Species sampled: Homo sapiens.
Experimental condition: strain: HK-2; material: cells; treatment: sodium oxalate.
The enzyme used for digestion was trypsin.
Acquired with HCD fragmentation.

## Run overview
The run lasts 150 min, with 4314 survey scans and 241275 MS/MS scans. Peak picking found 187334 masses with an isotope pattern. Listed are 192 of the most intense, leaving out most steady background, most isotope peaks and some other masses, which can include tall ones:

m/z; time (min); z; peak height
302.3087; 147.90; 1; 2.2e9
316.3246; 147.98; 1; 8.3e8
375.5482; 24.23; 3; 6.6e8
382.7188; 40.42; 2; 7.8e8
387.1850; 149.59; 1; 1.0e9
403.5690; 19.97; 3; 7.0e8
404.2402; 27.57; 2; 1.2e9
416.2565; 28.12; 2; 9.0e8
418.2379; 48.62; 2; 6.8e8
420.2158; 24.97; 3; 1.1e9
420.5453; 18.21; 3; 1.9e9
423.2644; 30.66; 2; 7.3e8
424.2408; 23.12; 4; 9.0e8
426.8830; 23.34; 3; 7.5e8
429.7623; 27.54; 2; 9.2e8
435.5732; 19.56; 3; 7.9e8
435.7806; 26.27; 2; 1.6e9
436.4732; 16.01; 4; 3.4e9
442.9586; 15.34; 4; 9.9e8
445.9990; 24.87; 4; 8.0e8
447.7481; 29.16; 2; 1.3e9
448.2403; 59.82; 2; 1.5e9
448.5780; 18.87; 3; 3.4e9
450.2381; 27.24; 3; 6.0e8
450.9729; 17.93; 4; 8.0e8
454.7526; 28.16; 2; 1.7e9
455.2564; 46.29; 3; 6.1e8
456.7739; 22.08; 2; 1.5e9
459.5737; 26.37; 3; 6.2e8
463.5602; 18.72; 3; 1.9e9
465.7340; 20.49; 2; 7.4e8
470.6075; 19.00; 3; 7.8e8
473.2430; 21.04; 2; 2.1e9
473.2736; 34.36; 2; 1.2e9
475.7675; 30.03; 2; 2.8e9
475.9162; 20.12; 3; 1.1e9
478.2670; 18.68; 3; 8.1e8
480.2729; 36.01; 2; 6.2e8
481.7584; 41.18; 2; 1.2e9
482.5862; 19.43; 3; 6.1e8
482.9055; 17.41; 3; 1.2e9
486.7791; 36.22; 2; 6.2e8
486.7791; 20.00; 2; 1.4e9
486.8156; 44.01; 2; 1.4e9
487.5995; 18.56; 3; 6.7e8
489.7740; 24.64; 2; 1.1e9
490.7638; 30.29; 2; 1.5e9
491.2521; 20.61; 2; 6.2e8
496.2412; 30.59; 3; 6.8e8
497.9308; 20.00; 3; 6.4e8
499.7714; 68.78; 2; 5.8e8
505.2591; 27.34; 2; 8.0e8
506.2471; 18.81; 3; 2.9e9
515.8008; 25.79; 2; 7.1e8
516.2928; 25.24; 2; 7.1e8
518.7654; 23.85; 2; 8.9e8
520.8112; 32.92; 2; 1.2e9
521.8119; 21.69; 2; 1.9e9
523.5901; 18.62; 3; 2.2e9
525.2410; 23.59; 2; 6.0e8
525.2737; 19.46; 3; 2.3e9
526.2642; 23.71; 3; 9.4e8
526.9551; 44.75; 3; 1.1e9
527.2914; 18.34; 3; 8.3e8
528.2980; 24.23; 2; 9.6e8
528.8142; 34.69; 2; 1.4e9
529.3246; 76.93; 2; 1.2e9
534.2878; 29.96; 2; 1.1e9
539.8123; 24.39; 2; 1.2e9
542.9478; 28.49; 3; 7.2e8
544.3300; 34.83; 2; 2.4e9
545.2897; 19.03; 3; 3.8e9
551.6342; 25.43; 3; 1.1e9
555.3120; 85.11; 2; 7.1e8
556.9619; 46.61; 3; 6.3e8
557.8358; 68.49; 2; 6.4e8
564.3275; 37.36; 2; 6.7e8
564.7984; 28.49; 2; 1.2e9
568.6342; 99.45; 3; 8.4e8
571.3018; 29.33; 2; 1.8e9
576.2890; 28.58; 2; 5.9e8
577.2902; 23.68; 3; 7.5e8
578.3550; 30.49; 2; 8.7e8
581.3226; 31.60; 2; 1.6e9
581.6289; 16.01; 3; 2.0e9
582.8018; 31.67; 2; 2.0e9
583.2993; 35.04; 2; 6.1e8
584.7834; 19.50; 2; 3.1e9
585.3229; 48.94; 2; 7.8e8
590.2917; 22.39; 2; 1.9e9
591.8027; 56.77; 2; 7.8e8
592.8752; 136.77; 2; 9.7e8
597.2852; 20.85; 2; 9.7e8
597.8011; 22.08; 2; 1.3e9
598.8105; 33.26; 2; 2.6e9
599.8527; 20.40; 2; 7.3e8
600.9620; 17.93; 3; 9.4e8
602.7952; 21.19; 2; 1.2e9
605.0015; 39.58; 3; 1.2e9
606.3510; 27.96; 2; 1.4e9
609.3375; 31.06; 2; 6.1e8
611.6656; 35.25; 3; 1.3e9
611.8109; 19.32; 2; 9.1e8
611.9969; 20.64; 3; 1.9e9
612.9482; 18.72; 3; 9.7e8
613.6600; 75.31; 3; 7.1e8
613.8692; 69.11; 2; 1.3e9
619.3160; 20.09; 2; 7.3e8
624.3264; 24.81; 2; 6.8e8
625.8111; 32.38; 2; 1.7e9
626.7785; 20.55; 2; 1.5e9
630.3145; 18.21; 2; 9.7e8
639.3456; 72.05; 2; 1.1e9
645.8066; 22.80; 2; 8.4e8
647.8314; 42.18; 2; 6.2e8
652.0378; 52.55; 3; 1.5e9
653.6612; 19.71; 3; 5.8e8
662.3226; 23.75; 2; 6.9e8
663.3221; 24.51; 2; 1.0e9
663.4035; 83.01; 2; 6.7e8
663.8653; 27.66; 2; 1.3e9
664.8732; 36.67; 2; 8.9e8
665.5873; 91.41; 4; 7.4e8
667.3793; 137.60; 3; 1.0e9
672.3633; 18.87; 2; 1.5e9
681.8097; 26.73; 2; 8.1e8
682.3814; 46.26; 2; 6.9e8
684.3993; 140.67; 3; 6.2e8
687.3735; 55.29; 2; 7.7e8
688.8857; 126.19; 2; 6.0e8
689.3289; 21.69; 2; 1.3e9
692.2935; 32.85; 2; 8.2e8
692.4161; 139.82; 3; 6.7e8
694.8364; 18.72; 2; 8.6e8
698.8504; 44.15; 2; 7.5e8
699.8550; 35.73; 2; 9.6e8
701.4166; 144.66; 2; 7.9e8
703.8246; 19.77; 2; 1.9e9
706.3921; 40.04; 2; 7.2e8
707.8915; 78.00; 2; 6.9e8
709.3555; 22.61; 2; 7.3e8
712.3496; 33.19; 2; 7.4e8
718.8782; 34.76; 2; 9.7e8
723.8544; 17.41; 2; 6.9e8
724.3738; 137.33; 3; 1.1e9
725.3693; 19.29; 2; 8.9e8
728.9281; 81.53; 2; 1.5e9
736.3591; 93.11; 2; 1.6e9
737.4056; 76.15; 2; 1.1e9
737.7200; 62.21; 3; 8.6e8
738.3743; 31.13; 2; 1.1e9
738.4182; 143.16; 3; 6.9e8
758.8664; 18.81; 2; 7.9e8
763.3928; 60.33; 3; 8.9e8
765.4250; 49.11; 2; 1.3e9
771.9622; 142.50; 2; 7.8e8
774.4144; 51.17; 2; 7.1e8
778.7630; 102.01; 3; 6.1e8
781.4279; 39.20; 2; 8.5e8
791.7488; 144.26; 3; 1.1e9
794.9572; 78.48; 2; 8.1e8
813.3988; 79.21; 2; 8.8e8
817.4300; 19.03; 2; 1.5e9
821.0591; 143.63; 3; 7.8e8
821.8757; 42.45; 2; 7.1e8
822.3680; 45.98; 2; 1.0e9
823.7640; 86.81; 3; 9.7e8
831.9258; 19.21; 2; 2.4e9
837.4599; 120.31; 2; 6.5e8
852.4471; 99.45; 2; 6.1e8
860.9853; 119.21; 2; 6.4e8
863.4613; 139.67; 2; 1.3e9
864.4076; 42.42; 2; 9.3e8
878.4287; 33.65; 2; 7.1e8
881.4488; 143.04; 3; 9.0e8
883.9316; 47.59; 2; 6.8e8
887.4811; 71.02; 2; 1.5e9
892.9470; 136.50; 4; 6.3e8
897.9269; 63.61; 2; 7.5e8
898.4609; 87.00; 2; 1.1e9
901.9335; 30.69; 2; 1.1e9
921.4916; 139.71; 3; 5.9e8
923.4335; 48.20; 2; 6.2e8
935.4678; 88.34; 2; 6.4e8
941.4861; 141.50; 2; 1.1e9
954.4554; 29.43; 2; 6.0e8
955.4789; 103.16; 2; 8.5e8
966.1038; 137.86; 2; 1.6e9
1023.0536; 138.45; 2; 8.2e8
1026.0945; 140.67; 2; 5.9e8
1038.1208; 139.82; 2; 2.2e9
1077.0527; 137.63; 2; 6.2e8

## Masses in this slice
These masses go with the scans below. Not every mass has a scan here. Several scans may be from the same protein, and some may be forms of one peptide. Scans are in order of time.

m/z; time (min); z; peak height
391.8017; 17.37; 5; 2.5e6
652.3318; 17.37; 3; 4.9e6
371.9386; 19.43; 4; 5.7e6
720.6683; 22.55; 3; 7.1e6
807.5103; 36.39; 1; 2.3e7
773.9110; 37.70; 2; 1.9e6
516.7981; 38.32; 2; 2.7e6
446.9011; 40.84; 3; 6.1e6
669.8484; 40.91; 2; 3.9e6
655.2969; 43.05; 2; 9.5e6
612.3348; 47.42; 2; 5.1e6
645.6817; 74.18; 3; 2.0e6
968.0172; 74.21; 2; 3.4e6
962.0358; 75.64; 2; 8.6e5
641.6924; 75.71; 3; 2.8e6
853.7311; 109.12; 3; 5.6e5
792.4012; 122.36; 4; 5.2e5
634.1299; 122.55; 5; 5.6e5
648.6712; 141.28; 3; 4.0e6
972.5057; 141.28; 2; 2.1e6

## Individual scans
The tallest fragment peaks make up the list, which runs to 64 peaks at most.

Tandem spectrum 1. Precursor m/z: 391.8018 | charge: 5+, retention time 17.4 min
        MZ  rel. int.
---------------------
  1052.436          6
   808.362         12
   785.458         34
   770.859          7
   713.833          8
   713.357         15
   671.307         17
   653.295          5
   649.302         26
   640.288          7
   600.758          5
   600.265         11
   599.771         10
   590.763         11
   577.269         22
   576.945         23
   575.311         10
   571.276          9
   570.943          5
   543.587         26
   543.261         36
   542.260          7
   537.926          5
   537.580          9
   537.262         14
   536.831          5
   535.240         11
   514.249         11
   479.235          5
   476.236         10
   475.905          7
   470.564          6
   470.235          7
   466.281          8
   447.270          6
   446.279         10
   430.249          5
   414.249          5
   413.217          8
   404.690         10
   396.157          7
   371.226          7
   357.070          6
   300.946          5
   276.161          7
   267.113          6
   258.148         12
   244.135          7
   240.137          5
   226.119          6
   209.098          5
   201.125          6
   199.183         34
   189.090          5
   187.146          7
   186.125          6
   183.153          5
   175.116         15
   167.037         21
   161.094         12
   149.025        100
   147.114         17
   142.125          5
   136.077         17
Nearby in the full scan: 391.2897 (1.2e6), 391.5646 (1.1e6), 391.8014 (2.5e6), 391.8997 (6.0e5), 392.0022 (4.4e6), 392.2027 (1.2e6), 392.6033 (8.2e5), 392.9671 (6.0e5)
Assignments: 147.114 y_1 +K, 276.161 y_2 +E, 413.217 y_3 +H, 542.260 y_4 +E, 671.307 y_5 +E, 808.362 y_6 +H, 404.690 y_6^2, 535.240 y_8^2 +NF, 599.771 y_9^2 +E, 649.302 y_10^2 +V, 713.357 y_11^2 +K, 475.905 y_11^3, 770.859 y_12^2 +D, 514.249 y_12^3, 543.261 y_13^3 +S, 576.945 y_14^3 +T, 258.148 y_2-H2O, 653.295 y_5-H2O, 1052.436 y_8-NH3, 590.763 y_9-H2O^2, 640.288 y_10-H2O^2, 199.183 a_2, 396.157 internal HEE, 476.236 y_11^3 isotope
Assignment: LITSDKVENFHEEHEK (0.99)
Protein: Wings apart-like protein homolog (WAPL, Q7Z5K2)

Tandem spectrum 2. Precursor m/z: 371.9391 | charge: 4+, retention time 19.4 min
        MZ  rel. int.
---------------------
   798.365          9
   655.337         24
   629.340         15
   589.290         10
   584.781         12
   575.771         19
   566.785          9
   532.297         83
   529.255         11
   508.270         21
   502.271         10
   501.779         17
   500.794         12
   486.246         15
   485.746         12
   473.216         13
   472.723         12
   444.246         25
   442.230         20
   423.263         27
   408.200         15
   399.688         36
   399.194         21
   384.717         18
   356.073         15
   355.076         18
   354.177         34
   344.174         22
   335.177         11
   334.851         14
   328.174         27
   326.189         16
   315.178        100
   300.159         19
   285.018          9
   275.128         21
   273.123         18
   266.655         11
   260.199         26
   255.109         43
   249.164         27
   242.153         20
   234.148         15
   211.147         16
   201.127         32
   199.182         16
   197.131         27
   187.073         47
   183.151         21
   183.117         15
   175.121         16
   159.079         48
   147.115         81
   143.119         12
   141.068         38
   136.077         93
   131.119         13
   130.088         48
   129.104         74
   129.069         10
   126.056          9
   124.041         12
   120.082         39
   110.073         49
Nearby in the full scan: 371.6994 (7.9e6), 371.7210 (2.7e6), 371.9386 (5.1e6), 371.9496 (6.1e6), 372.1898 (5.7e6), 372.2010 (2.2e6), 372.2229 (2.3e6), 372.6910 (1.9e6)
Assignments: 147.115 y_1 +K, 234.148 y_2 +S, 508.270 y_4 +HH, 655.337 y_5 +F, 328.174 y_5^2, 384.717 y_6^2 +L, 442.230 y_7^2 +D, 485.746 y_8^2 +S, 187.073 b_2 +GE, 300.159 b_3 +L, 129.104 y_1-H2O, 130.088 y_1-NH3, 354.177 y_3-NH3, 584.781 y_10-NH3^2, 159.079 a_2, 110.073 imm(H), 120.082 imm(F)
Assignment: GELQSSDLFHHSK (0.99)
Protein: Procollagen-lysine,2-oxoglutarate 5-dioxygenase 1 (PLOD1, Q02809)

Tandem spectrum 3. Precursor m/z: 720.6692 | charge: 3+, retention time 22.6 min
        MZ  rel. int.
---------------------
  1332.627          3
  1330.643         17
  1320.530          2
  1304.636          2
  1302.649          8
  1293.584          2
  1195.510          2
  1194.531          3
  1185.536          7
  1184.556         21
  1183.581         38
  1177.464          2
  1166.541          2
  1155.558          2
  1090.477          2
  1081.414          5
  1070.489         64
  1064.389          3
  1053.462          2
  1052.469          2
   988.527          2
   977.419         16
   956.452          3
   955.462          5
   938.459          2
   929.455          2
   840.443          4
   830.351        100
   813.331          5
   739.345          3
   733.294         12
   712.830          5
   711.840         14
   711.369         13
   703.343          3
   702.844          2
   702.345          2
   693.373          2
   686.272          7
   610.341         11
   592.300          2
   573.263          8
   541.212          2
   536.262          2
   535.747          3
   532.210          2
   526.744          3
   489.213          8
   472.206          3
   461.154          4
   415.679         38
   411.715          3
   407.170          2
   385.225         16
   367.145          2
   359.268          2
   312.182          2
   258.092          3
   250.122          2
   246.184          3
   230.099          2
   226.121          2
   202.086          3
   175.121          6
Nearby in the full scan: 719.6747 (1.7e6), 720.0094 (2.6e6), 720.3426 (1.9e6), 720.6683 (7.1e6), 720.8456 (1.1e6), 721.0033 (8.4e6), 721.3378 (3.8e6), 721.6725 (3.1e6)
Assignments: 175.121 y_1 +R, 312.182 y_2 +H, 472.206 y_3 +C(cam), 573.263 y_4 +T, 733.294 y_5 +C(cam), 830.351 y_6 +P, 415.679 y_6^2, 977.419 y_7 +F, 489.213 y_7^2, 385.225 b_3 +RVE, 610.341 b_5 +PQ, 840.443 b_7 +TE, 955.462 b_8 +D, 1070.489 b_9 +D, 535.747 b_9^2, 1183.581 b_10 +L, 1330.643 b_11 +F, 813.331 y_6-NH3, 407.170 y_6-NH3^2, 693.373 b_6-H2O, 411.715 b_7-H2O^2, 1052.469 b_9-H2O, 1053.462 b_9-NH3, 526.744 b_9-H2O^2, 1166.541 b_10-NH3, 1302.649 a_11, 226.121 internal PQ, 230.099 internal PC(cam)-CO, 258.092 internal PC(cam), 461.154 internal TEDD, 686.272 internal PQTEDD
Assignment: RVEPQTEDDLFPC(cam)TC(cam)HR (0.99)
Protein: Protein O-glucosyltransferase 2 (POGLUT2, Q6UW63)

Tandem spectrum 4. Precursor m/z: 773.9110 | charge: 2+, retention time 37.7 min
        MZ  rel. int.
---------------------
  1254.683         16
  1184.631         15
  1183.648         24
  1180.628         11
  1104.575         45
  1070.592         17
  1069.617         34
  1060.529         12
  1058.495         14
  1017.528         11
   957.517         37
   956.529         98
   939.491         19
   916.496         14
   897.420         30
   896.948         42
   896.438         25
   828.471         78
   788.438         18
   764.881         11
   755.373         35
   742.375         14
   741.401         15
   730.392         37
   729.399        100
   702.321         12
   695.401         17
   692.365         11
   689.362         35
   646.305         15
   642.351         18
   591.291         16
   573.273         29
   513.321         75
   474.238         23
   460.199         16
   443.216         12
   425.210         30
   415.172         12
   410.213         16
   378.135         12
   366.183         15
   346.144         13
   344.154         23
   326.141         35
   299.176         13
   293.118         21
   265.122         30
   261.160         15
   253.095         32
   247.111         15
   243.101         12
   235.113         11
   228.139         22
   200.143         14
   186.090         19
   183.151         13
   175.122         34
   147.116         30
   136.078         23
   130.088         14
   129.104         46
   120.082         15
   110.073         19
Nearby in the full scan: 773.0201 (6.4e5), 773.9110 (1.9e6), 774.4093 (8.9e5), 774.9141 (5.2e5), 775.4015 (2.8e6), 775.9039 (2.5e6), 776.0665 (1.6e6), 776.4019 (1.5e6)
Assignments: 175.122 y_1 +R, 513.321 y_4 +PQI, 729.399 y_6 +SE, 828.471 y_7 +V, 956.529 y_8 +Q, 1069.617 y_9 +L, 1183.648 y_10 +N, 1254.683 y_11 +A, 293.118 b_2 +EY, 591.291 b_5 +ANL, 939.491 y_8-NH3, 346.144 b_3-H2O, 573.273 b_5-H2O, 702.321 b_6-NH3, 265.122 a_2, 299.176 internal ANL, 136.078 imm(Y)
Assignment: EYANLQVSEPQIR (0.99)
Protein: Protein O-glucosyltransferase 2 (POGLUT2, Q6UW63)

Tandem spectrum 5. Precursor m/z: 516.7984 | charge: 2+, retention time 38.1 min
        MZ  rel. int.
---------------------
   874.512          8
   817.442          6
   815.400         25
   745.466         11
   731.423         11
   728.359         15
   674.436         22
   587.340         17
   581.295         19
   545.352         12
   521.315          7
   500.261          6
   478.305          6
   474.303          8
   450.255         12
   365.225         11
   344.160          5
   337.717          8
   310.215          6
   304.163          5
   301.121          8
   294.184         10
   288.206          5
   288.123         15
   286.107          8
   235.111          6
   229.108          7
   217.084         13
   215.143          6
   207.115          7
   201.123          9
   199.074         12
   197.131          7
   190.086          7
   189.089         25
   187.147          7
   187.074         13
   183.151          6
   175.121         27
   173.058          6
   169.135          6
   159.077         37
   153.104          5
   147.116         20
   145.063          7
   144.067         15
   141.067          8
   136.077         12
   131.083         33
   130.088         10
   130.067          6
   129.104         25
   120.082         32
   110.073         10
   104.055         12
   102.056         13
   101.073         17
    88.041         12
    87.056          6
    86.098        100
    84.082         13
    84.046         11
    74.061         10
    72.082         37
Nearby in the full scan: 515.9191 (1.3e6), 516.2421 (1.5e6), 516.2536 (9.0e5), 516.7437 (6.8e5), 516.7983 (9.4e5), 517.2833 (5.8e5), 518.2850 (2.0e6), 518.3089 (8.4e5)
Assignments: 147.116 y_1 +K, 365.225 y_3 +FA, 478.305 y_4 +L, 674.436 y_6 +PV, 337.717 y_6^2, 745.466 y_7 +A, 874.512 y_8 +E, 159.077 b_2 +SA, 288.123 b_3 +E, 129.104 y_1-H2O, 130.088 y_1-NH3, 201.123 y_2-NH3, 141.067 b_2-H2O, 131.083 a_2, 310.215 internal PVL, 72.082 imm(V), 84.046 imm(E-H2O), 84.082 imm(K-NH3), 86.098 imm(L/I), 102.056 imm(E), 120.082 imm(F)
Assignment: SAEAPVLFAK (0.99)
Protein: Nuclear transcription factor Y subunit gamma (NFYC, Q13952)

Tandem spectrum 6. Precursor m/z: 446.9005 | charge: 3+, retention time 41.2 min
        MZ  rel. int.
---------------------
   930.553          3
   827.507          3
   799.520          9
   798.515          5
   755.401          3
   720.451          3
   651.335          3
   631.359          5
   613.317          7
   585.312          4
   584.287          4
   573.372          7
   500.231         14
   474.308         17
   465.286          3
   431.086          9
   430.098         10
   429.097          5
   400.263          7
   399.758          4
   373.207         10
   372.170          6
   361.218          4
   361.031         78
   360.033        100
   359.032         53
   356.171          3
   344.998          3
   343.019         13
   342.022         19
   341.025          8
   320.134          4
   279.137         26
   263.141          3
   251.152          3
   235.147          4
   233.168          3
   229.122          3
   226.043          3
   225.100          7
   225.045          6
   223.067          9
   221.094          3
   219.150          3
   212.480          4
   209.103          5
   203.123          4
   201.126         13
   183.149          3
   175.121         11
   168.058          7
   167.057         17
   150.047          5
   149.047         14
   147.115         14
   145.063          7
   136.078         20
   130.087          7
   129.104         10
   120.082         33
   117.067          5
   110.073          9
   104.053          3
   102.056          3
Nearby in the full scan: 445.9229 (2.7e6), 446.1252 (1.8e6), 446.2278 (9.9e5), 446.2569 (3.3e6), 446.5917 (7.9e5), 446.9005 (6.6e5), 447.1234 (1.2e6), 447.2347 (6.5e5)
Assignments: 147.115 y_1 +K, 373.207 y_3 +PE, 755.401 y_7, 229.122 b_2 +DL, 584.287 b_5 +AHF, 129.104 y_1-H2O, 130.087 y_1-NH3, 201.126 a_2, 102.056 imm(E), 110.073 imm(H), 120.082 imm(F)
Assignment: DLAHFPAVDPEK (0.90)
Protein: Protein O-glucosyltransferase 2 (POGLUT2, Q6UW63)

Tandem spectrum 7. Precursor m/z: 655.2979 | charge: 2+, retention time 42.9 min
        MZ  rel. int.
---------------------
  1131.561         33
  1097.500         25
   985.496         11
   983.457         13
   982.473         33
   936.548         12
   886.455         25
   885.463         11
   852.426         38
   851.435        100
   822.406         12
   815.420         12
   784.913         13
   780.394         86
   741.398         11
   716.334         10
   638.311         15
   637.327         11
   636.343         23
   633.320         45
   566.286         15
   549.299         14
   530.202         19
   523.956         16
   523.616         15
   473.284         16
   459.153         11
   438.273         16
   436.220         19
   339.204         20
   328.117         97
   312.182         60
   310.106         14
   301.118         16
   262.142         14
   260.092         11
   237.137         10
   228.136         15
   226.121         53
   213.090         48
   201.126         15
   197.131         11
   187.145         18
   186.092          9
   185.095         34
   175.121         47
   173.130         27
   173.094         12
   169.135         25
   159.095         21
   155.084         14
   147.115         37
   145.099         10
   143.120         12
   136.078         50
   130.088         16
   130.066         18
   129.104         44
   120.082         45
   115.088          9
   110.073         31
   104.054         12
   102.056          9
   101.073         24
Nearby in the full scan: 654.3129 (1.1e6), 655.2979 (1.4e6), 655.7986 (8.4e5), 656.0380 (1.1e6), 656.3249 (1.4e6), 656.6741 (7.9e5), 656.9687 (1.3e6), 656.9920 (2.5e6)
Assignments: 175.121 y_1 +R, 473.284 y_4 +ANI, 633.320 y_5 +C(cam), 780.394 y_6 +F, 851.435 y_7 +A, 982.473 y_8 +M, 1097.500 y_9 +D, 213.090 b_2 +DP, 328.117 b_3 +D, 459.153 b_4 +M, 530.202 b_5 +A, 310.106 b_3-H2O, 185.095 a_2, 104.054 imm(M), 120.082 imm(F)
Assignment: DPDMAFC(cam)ANIR (0.99)
Protein: Procollagen-lysine,2-oxoglutarate 5-dioxygenase 1 (PLOD1, Q02809)

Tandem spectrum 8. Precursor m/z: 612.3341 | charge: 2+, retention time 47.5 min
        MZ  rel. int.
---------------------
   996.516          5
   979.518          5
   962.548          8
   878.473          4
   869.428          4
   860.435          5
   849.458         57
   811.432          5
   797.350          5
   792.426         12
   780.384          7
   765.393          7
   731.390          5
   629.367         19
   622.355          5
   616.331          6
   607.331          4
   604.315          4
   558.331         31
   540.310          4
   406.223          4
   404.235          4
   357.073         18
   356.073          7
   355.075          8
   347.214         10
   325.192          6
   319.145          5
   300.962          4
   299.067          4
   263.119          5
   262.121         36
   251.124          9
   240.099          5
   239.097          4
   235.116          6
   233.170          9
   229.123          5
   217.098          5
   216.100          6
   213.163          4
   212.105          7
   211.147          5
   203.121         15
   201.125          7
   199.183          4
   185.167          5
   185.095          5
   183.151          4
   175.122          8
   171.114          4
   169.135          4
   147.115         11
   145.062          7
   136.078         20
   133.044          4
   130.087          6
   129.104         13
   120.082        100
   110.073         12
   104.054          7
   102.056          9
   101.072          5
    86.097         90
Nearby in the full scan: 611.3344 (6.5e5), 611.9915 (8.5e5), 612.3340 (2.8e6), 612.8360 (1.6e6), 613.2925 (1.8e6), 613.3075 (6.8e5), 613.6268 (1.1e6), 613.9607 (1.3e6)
Assignments: 147.115 y_1 +K, 558.331 y_5, 629.367 y_6 +A, 792.426 y_7 +Y, 849.458 y_8 +G, 962.548 y_9 +I, 262.121 b_3 +GGF, 129.104 y_1-H2O, 130.087 y_1-NH3, 540.310 y_5-H2O, 171.114 internal IG, 201.125 internal LS, 212.105 internal PN, 325.192 internal PNL, 86.097 imm(L/I), 120.082 imm(F), 136.078 imm(Y)
Assignment: GGFIGYAPNLSK (0.99)
Protein: Procollagen-lysine,2-oxoglutarate 5-dioxygenase 1 (PLOD1, Q02809)

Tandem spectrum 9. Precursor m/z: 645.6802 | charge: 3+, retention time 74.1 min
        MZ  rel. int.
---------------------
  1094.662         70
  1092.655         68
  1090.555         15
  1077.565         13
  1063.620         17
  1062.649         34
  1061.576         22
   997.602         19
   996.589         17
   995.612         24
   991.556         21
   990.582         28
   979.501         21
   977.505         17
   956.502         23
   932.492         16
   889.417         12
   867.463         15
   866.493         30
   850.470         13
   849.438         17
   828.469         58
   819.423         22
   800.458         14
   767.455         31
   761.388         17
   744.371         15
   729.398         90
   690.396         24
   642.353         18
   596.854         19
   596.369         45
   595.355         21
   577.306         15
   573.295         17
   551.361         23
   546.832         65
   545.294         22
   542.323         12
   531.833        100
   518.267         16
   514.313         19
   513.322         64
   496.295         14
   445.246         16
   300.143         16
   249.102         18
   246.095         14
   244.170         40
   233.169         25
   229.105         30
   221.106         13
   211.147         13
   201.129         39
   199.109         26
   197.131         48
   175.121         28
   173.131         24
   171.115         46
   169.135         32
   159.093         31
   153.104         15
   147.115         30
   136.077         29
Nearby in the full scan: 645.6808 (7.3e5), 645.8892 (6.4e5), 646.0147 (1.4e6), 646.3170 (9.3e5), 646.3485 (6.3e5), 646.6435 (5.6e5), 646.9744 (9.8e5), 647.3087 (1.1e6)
Relative to scan 4, the neutral mass is about 388.21 Da heavier. Shared peaks include that scan's y_1, y_4, y_6 and y_7. Moved by the same mass: scan 4's b_5 to 979.501 (b_8 here).
Assignments: 175.121 y_1 +R, 513.322 y_4 +PQI, 729.398 y_6 +SE, 828.469 y_7 +V, 518.267 b_4, 979.501 b_8, 496.295 y_4-NH3, 233.169 a_2, 136.077 imm(Y)
Assignment: LFQEYANLQVSEPQIR (0.90)
Protein: Protein O-glucosyltransferase 2 (POGLUT2, Q6UW63)

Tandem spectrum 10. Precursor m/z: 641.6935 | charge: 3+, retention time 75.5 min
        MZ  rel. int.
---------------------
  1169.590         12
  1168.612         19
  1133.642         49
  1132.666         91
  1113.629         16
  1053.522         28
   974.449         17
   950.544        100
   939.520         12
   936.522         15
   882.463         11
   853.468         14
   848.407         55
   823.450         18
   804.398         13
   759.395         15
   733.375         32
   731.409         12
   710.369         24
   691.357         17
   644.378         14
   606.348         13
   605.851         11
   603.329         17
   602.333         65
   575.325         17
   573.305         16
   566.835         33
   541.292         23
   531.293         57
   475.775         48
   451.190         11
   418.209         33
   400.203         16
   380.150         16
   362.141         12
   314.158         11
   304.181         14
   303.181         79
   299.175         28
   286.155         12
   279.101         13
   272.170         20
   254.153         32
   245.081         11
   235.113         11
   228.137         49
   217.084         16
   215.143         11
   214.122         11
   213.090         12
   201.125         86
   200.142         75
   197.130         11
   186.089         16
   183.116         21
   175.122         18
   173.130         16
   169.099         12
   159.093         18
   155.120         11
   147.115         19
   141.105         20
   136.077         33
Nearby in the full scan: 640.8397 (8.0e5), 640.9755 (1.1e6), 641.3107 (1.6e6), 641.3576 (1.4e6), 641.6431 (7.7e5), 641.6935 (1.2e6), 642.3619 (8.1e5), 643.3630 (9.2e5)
Assignments: 147.115 y_1 +K, 573.305 y_6, 710.369 y_7 +H, 823.450 y_8 +I, 1132.666 y_11 +PVL, 566.835 y_11^2, 731.409 y_14^2 +DTL, 228.137 b_2 +NL, 299.175 b_3 +A, 200.142 a_2, 362.141 internal YDT-H2O, 380.150 internal YDT, 451.190 internal AYDT, 136.077 imm(Y)
Assignment: NLAYDTLPVLIHGNGPTK (0.99)
Protein: Procollagen-lysine,2-oxoglutarate 5-dioxygenase 1 (PLOD1, Q02809)

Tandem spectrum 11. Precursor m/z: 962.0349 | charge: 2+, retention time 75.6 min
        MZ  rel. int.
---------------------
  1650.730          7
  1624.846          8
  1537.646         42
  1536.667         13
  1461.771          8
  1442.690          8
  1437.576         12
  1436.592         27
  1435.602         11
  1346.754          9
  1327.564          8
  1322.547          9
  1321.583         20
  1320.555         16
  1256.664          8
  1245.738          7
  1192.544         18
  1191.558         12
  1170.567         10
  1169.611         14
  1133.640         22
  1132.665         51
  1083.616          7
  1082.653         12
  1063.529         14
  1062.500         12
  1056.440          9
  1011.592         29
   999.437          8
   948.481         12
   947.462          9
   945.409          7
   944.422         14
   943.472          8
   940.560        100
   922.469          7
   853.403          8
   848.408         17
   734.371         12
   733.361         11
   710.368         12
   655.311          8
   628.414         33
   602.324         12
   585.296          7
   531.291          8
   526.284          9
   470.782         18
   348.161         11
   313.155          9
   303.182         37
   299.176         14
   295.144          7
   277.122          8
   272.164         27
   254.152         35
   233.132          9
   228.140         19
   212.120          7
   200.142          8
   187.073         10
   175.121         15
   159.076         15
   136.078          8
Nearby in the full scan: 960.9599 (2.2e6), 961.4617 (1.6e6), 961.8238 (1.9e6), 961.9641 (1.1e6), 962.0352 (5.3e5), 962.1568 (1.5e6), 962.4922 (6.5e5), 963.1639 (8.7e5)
Same neutral mass as scan 10, at another charge and at about the same time. The peaks in common include that scan's b_2, b_3, y_7 and y_11.
Assignments: 710.368 y_7, 1132.665 y_11, 1245.738 y_12 +L, 1346.754 y_13 +T, 1624.846 y_15 +YD, 228.140 b_2 +NL, 299.176 b_3 +A, 200.142 a_2, 136.078 imm(Y)
Assignment: NLAYDTLPVLIHGNGPTK (0.90)
Protein: Procollagen-lysine,2-oxoglutarate 5-dioxygenase 1 (PLOD1, Q02809)

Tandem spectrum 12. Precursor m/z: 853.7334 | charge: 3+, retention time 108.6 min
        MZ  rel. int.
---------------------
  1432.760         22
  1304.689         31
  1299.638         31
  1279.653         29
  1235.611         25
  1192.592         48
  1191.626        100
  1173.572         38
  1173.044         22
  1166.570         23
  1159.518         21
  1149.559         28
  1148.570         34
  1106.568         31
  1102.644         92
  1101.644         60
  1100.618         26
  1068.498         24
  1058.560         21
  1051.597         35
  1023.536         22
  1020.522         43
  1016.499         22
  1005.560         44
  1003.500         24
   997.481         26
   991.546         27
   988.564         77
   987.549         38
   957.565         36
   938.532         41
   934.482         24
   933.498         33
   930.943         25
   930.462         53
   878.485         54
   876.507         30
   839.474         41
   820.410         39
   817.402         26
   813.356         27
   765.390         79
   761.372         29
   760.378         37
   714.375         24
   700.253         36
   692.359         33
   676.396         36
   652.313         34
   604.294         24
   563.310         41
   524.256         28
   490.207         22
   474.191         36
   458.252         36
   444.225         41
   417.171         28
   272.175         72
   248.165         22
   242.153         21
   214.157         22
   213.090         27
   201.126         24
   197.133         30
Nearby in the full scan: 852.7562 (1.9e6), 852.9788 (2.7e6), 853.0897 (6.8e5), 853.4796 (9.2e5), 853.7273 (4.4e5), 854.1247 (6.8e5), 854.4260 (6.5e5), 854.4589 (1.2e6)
Assignments: 272.175 y_2 +PR, 458.252 y_3 +W, 692.359 y_5 +SF, 820.410 y_6 +Q, 933.498 y_7 +L, 1020.522 y_8 +S, 1148.570 y_9 +Q, 474.191 b_5, 1003.500 y_8-NH3, 213.090 b_2-H2O
Assignment: (ac)-STEGGFGGTSSSDAQQSLQSFWPR (0.90)
Protein: Nuclear transcription factor Y subunit gamma (NFYC, Q13952)

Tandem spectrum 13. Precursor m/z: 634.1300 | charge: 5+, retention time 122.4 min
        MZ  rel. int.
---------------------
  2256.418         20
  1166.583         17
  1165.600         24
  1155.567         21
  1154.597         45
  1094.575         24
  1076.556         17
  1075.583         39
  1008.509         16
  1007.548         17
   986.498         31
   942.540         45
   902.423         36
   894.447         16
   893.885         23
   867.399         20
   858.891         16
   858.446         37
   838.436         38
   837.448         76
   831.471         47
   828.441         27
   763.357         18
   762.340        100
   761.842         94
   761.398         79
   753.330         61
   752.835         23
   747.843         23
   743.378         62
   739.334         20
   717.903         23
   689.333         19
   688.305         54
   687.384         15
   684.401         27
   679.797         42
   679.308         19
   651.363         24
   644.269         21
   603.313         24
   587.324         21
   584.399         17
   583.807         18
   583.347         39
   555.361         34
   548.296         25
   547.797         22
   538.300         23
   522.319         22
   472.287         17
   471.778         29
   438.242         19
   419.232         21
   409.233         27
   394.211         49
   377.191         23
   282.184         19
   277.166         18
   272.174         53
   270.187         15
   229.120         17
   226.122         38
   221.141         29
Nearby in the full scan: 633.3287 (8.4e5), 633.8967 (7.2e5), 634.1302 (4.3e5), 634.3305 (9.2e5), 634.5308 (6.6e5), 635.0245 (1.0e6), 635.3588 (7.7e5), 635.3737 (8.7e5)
Assignments: 272.174 y_2 +PR, 409.233 y_3 +H, 522.319 y_4 +L, 651.363 y_5 +E, 837.448 y_6 +W, 419.232 y_6^2, 1007.548 y_8 +GI, 1094.575 y_9 +S, 547.797 y_9^2, 717.903 y_13^2, 688.305 b_13^2, 761.842 b_14^2 +F, 902.423 b_17^2 +PIA, 1076.556 y_9-H2O, 644.269 b_12-NH3^2, 679.308 b_13-H2O^2, 679.797 b_13-NH3^2, 752.835 b_14-H2O^2, 753.330 b_14-NH3^2, 282.184 internal PIA, 548.296 y_9^2 isotope, 762.340 b_14^2 isotope
Assignment: QGEEEVASHHEAAFPIAVVASGIWELHPR (0.90)
Protein: mRNA export factor GLE1 (GLE1, Q53GS7)

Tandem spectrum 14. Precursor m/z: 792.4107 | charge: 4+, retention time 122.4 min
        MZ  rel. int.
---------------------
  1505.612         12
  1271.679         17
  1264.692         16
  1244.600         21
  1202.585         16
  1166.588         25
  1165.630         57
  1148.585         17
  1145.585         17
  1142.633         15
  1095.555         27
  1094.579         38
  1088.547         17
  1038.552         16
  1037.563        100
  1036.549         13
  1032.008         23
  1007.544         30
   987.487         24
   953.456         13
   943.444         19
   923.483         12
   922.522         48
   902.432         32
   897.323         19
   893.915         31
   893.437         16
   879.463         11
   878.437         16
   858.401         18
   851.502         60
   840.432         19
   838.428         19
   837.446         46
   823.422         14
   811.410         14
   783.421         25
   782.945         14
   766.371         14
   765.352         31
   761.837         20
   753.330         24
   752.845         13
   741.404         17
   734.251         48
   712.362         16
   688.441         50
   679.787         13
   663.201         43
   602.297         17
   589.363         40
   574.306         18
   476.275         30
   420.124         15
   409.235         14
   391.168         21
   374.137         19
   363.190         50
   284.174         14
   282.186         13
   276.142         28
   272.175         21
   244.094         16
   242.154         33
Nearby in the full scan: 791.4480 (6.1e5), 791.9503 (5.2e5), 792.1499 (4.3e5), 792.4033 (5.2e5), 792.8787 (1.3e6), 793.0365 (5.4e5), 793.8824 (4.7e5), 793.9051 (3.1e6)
Same neutral mass as scan 13, in a different charge state and at about the same time. Shared peaks include that scan's b_14^2, b_17^2, y_2, y_3, y_6, y_8 and y_9.
Assignments: 272.175 y_2 +PR, 409.235 y_3 +H, 837.446 y_6 +WEL, 1007.544 y_8 +GI, 1094.579 y_9 +S, 1165.630 y_10 +A, 1264.692 y_11 +V, 761.837 b_14^2, 902.432 b_17^2 +PIA, 1148.585 y_10-NH3, 574.306 y_10-H2O^2, 679.787 b_13-NH3^2, 752.845 b_14-H2O^2, 753.330 b_14-NH3^2, 858.401 b_16-NH3^2, 893.437 b_17-H2O^2, 893.915 b_17-NH3^2, 943.444 b_18-NH3^2, 282.186 internal PIA
Assignment: QGEEEVASHHEAAFPIAVVASGIWELHPR (0.90)
Protein: mRNA export factor GLE1 (GLE1, Q53GS7)

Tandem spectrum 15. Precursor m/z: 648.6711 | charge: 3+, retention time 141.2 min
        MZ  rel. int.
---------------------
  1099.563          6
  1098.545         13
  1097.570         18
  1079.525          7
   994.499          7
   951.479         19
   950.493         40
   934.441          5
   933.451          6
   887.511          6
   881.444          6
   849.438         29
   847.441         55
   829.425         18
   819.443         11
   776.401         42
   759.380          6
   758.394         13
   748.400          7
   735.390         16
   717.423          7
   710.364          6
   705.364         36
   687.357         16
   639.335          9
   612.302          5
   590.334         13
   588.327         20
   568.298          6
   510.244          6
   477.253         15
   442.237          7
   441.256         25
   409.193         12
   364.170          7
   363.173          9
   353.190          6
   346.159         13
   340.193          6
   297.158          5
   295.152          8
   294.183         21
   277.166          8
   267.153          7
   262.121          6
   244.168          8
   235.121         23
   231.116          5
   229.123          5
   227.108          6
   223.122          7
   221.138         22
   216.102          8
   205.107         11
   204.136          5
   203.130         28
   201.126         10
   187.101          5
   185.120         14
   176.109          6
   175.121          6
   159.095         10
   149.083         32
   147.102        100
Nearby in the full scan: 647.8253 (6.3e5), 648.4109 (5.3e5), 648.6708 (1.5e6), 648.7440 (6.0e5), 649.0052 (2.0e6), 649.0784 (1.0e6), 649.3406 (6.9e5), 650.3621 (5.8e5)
Assignments: 294.183 y_2 +FK, 441.256 y_3 +F, 588.327 y_4 +F, 735.390 y_5 +F, 849.438 y_6 +N, 950.493 y_7 +T, 1097.570 y_8 +F, 235.121 b_2 +HP, 364.170 b_3 +E, 477.253 b_4 +L, 590.334 b_5 +I, 705.364 b_6 +D, 353.190 b_6^2, 776.401 b_7 +A, 847.441 b_8 +A, 994.499 b_9 +F, 933.451 y_7-NH3, 346.159 b_3-H2O, 687.357 b_6-H2O, 758.394 b_7-H2O, 829.425 b_8-H2O, 819.443 a_8, 216.102 internal TN, 262.121 internal NF, 363.173 internal FTN, 409.193 internal NFF
Assignment: HPELIDAAFTNFFFFK (0.99)
Protein: Protein O-glucosyltransferase 2 (POGLUT2, Q6UW63)

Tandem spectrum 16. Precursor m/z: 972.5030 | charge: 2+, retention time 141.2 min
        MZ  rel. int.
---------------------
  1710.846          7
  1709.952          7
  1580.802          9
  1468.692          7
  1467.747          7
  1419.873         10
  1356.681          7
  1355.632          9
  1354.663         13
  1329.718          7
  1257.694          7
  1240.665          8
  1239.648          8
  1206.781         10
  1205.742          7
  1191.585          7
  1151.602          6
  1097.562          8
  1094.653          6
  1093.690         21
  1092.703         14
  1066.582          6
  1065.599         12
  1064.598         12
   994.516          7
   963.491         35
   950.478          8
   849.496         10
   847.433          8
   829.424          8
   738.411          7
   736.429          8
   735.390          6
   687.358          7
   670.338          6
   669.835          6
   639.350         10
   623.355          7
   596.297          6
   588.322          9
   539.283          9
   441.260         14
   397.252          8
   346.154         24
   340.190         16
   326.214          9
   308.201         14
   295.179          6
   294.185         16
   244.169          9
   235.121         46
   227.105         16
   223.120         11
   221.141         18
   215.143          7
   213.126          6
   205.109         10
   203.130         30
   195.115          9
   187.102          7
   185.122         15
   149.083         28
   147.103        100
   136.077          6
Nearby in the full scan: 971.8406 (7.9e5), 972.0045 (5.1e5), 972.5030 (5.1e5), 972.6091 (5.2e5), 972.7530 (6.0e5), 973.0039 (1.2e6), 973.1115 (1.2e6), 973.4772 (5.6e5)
The same neutral mass as scan 15, at another charge and at about the same time. Shared peaks include that scan's b_8, b_9, y_2, y_3, y_4, y_5, y_7 and y_8.
Assignments: 294.185 y_2 +FK, 441.260 y_3 +F, 588.322 y_4 +F, 735.390 y_5 +F, 950.478 y_7 +TN, 1097.562 y_8 +F, 1239.648 y_10 +AA, 1354.663 y_11 +D, 1467.747 y_12 +I, 1580.802 y_13 +L, 235.121 b_2 +HP, 847.433 b_8, 994.516 b_9 +F, 1356.681 b_12 +TNF, 346.154 b_3-H2O, 687.358 b_6-H2O, 829.424 b_8-H2O, 539.283 b_10-H2O^2, 1191.585 b_11-H2O, 596.297 b_11-H2O^2, 669.835 b_12-H2O^2, 670.338 b_12-NH3^2, 963.491 parent-H2O^2, 340.190 internal PEL
Assignment: HPELIDAAFTNFFFFK (0.99)
Protein: Protein O-glucosyltransferase 2 (POGLUT2, Q6UW63)

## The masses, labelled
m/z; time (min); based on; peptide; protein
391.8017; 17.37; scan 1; LITSDKVENFHEEHEK; WAPL
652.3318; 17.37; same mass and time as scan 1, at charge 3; LITSDKVENFHEEHEK; WAPL
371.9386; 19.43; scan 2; GELQSSDLFHHSK; PLOD1
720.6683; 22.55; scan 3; RVEPQTEDDLFPC(cam)TC(cam)HR; POGLUT2
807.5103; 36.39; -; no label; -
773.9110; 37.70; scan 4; EYANLQVSEPQIR; POGLUT2
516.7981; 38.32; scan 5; SAEAPVLFAK; NFYC
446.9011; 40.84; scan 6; DLAHFPAVDPEK; POGLUT2
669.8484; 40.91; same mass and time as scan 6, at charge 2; DLAHFPAVDPEK; POGLUT2
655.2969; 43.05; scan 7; DPDMAFC(cam)ANIR; PLOD1
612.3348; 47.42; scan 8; GGFIGYAPNLSK; PLOD1
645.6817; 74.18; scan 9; LFQEYANLQVSEPQIR; POGLUT2
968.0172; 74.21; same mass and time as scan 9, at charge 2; LFQEYANLQVSEPQIR; POGLUT2
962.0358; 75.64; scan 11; NLAYDTLPVLIHGNGPTK; PLOD1
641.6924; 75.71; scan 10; NLAYDTLPVLIHGNGPTK; PLOD1
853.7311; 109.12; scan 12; (ac)-STEGGFGGTSSSDAQQSLQSFWPR; NFYC
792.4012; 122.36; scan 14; QGEEEVASHHEAAFPIAVVASGIWELHPR; GLE1
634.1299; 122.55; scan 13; QGEEEVASHHEAAFPIAVVASGIWELHPR; GLE1
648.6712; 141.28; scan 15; HPELIDAAFTNFFFFK; POGLUT2
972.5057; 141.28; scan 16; HPELIDAAFTNFFFFK; POGLUT2

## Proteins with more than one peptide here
- Scans 2, 7, 8, 10 and 11: 4 peptides of Procollagen-lysine,2-oxoglutarate 5-dioxygenase 1 (PLOD1, Q02809). These scans cover residues 155-166, 230-247, 464-476 and 478-488 of its 727 residues.
- Scans 3, 4, 6, 9, 15 and 16: 5 peptides of Protein O-glucosyltransferase 2 (POGLUT2, Q6UW63). These scans cover residues 163-174, 326-341, 459-474 and 479-495 of its 502 residues.
- Scans 5 and 12: 2 peptides of Nuclear transcription factor Y subunit gamma (NFYC, Q13952). These scans cover residues 2-25 and 62-71 of its 458 residues.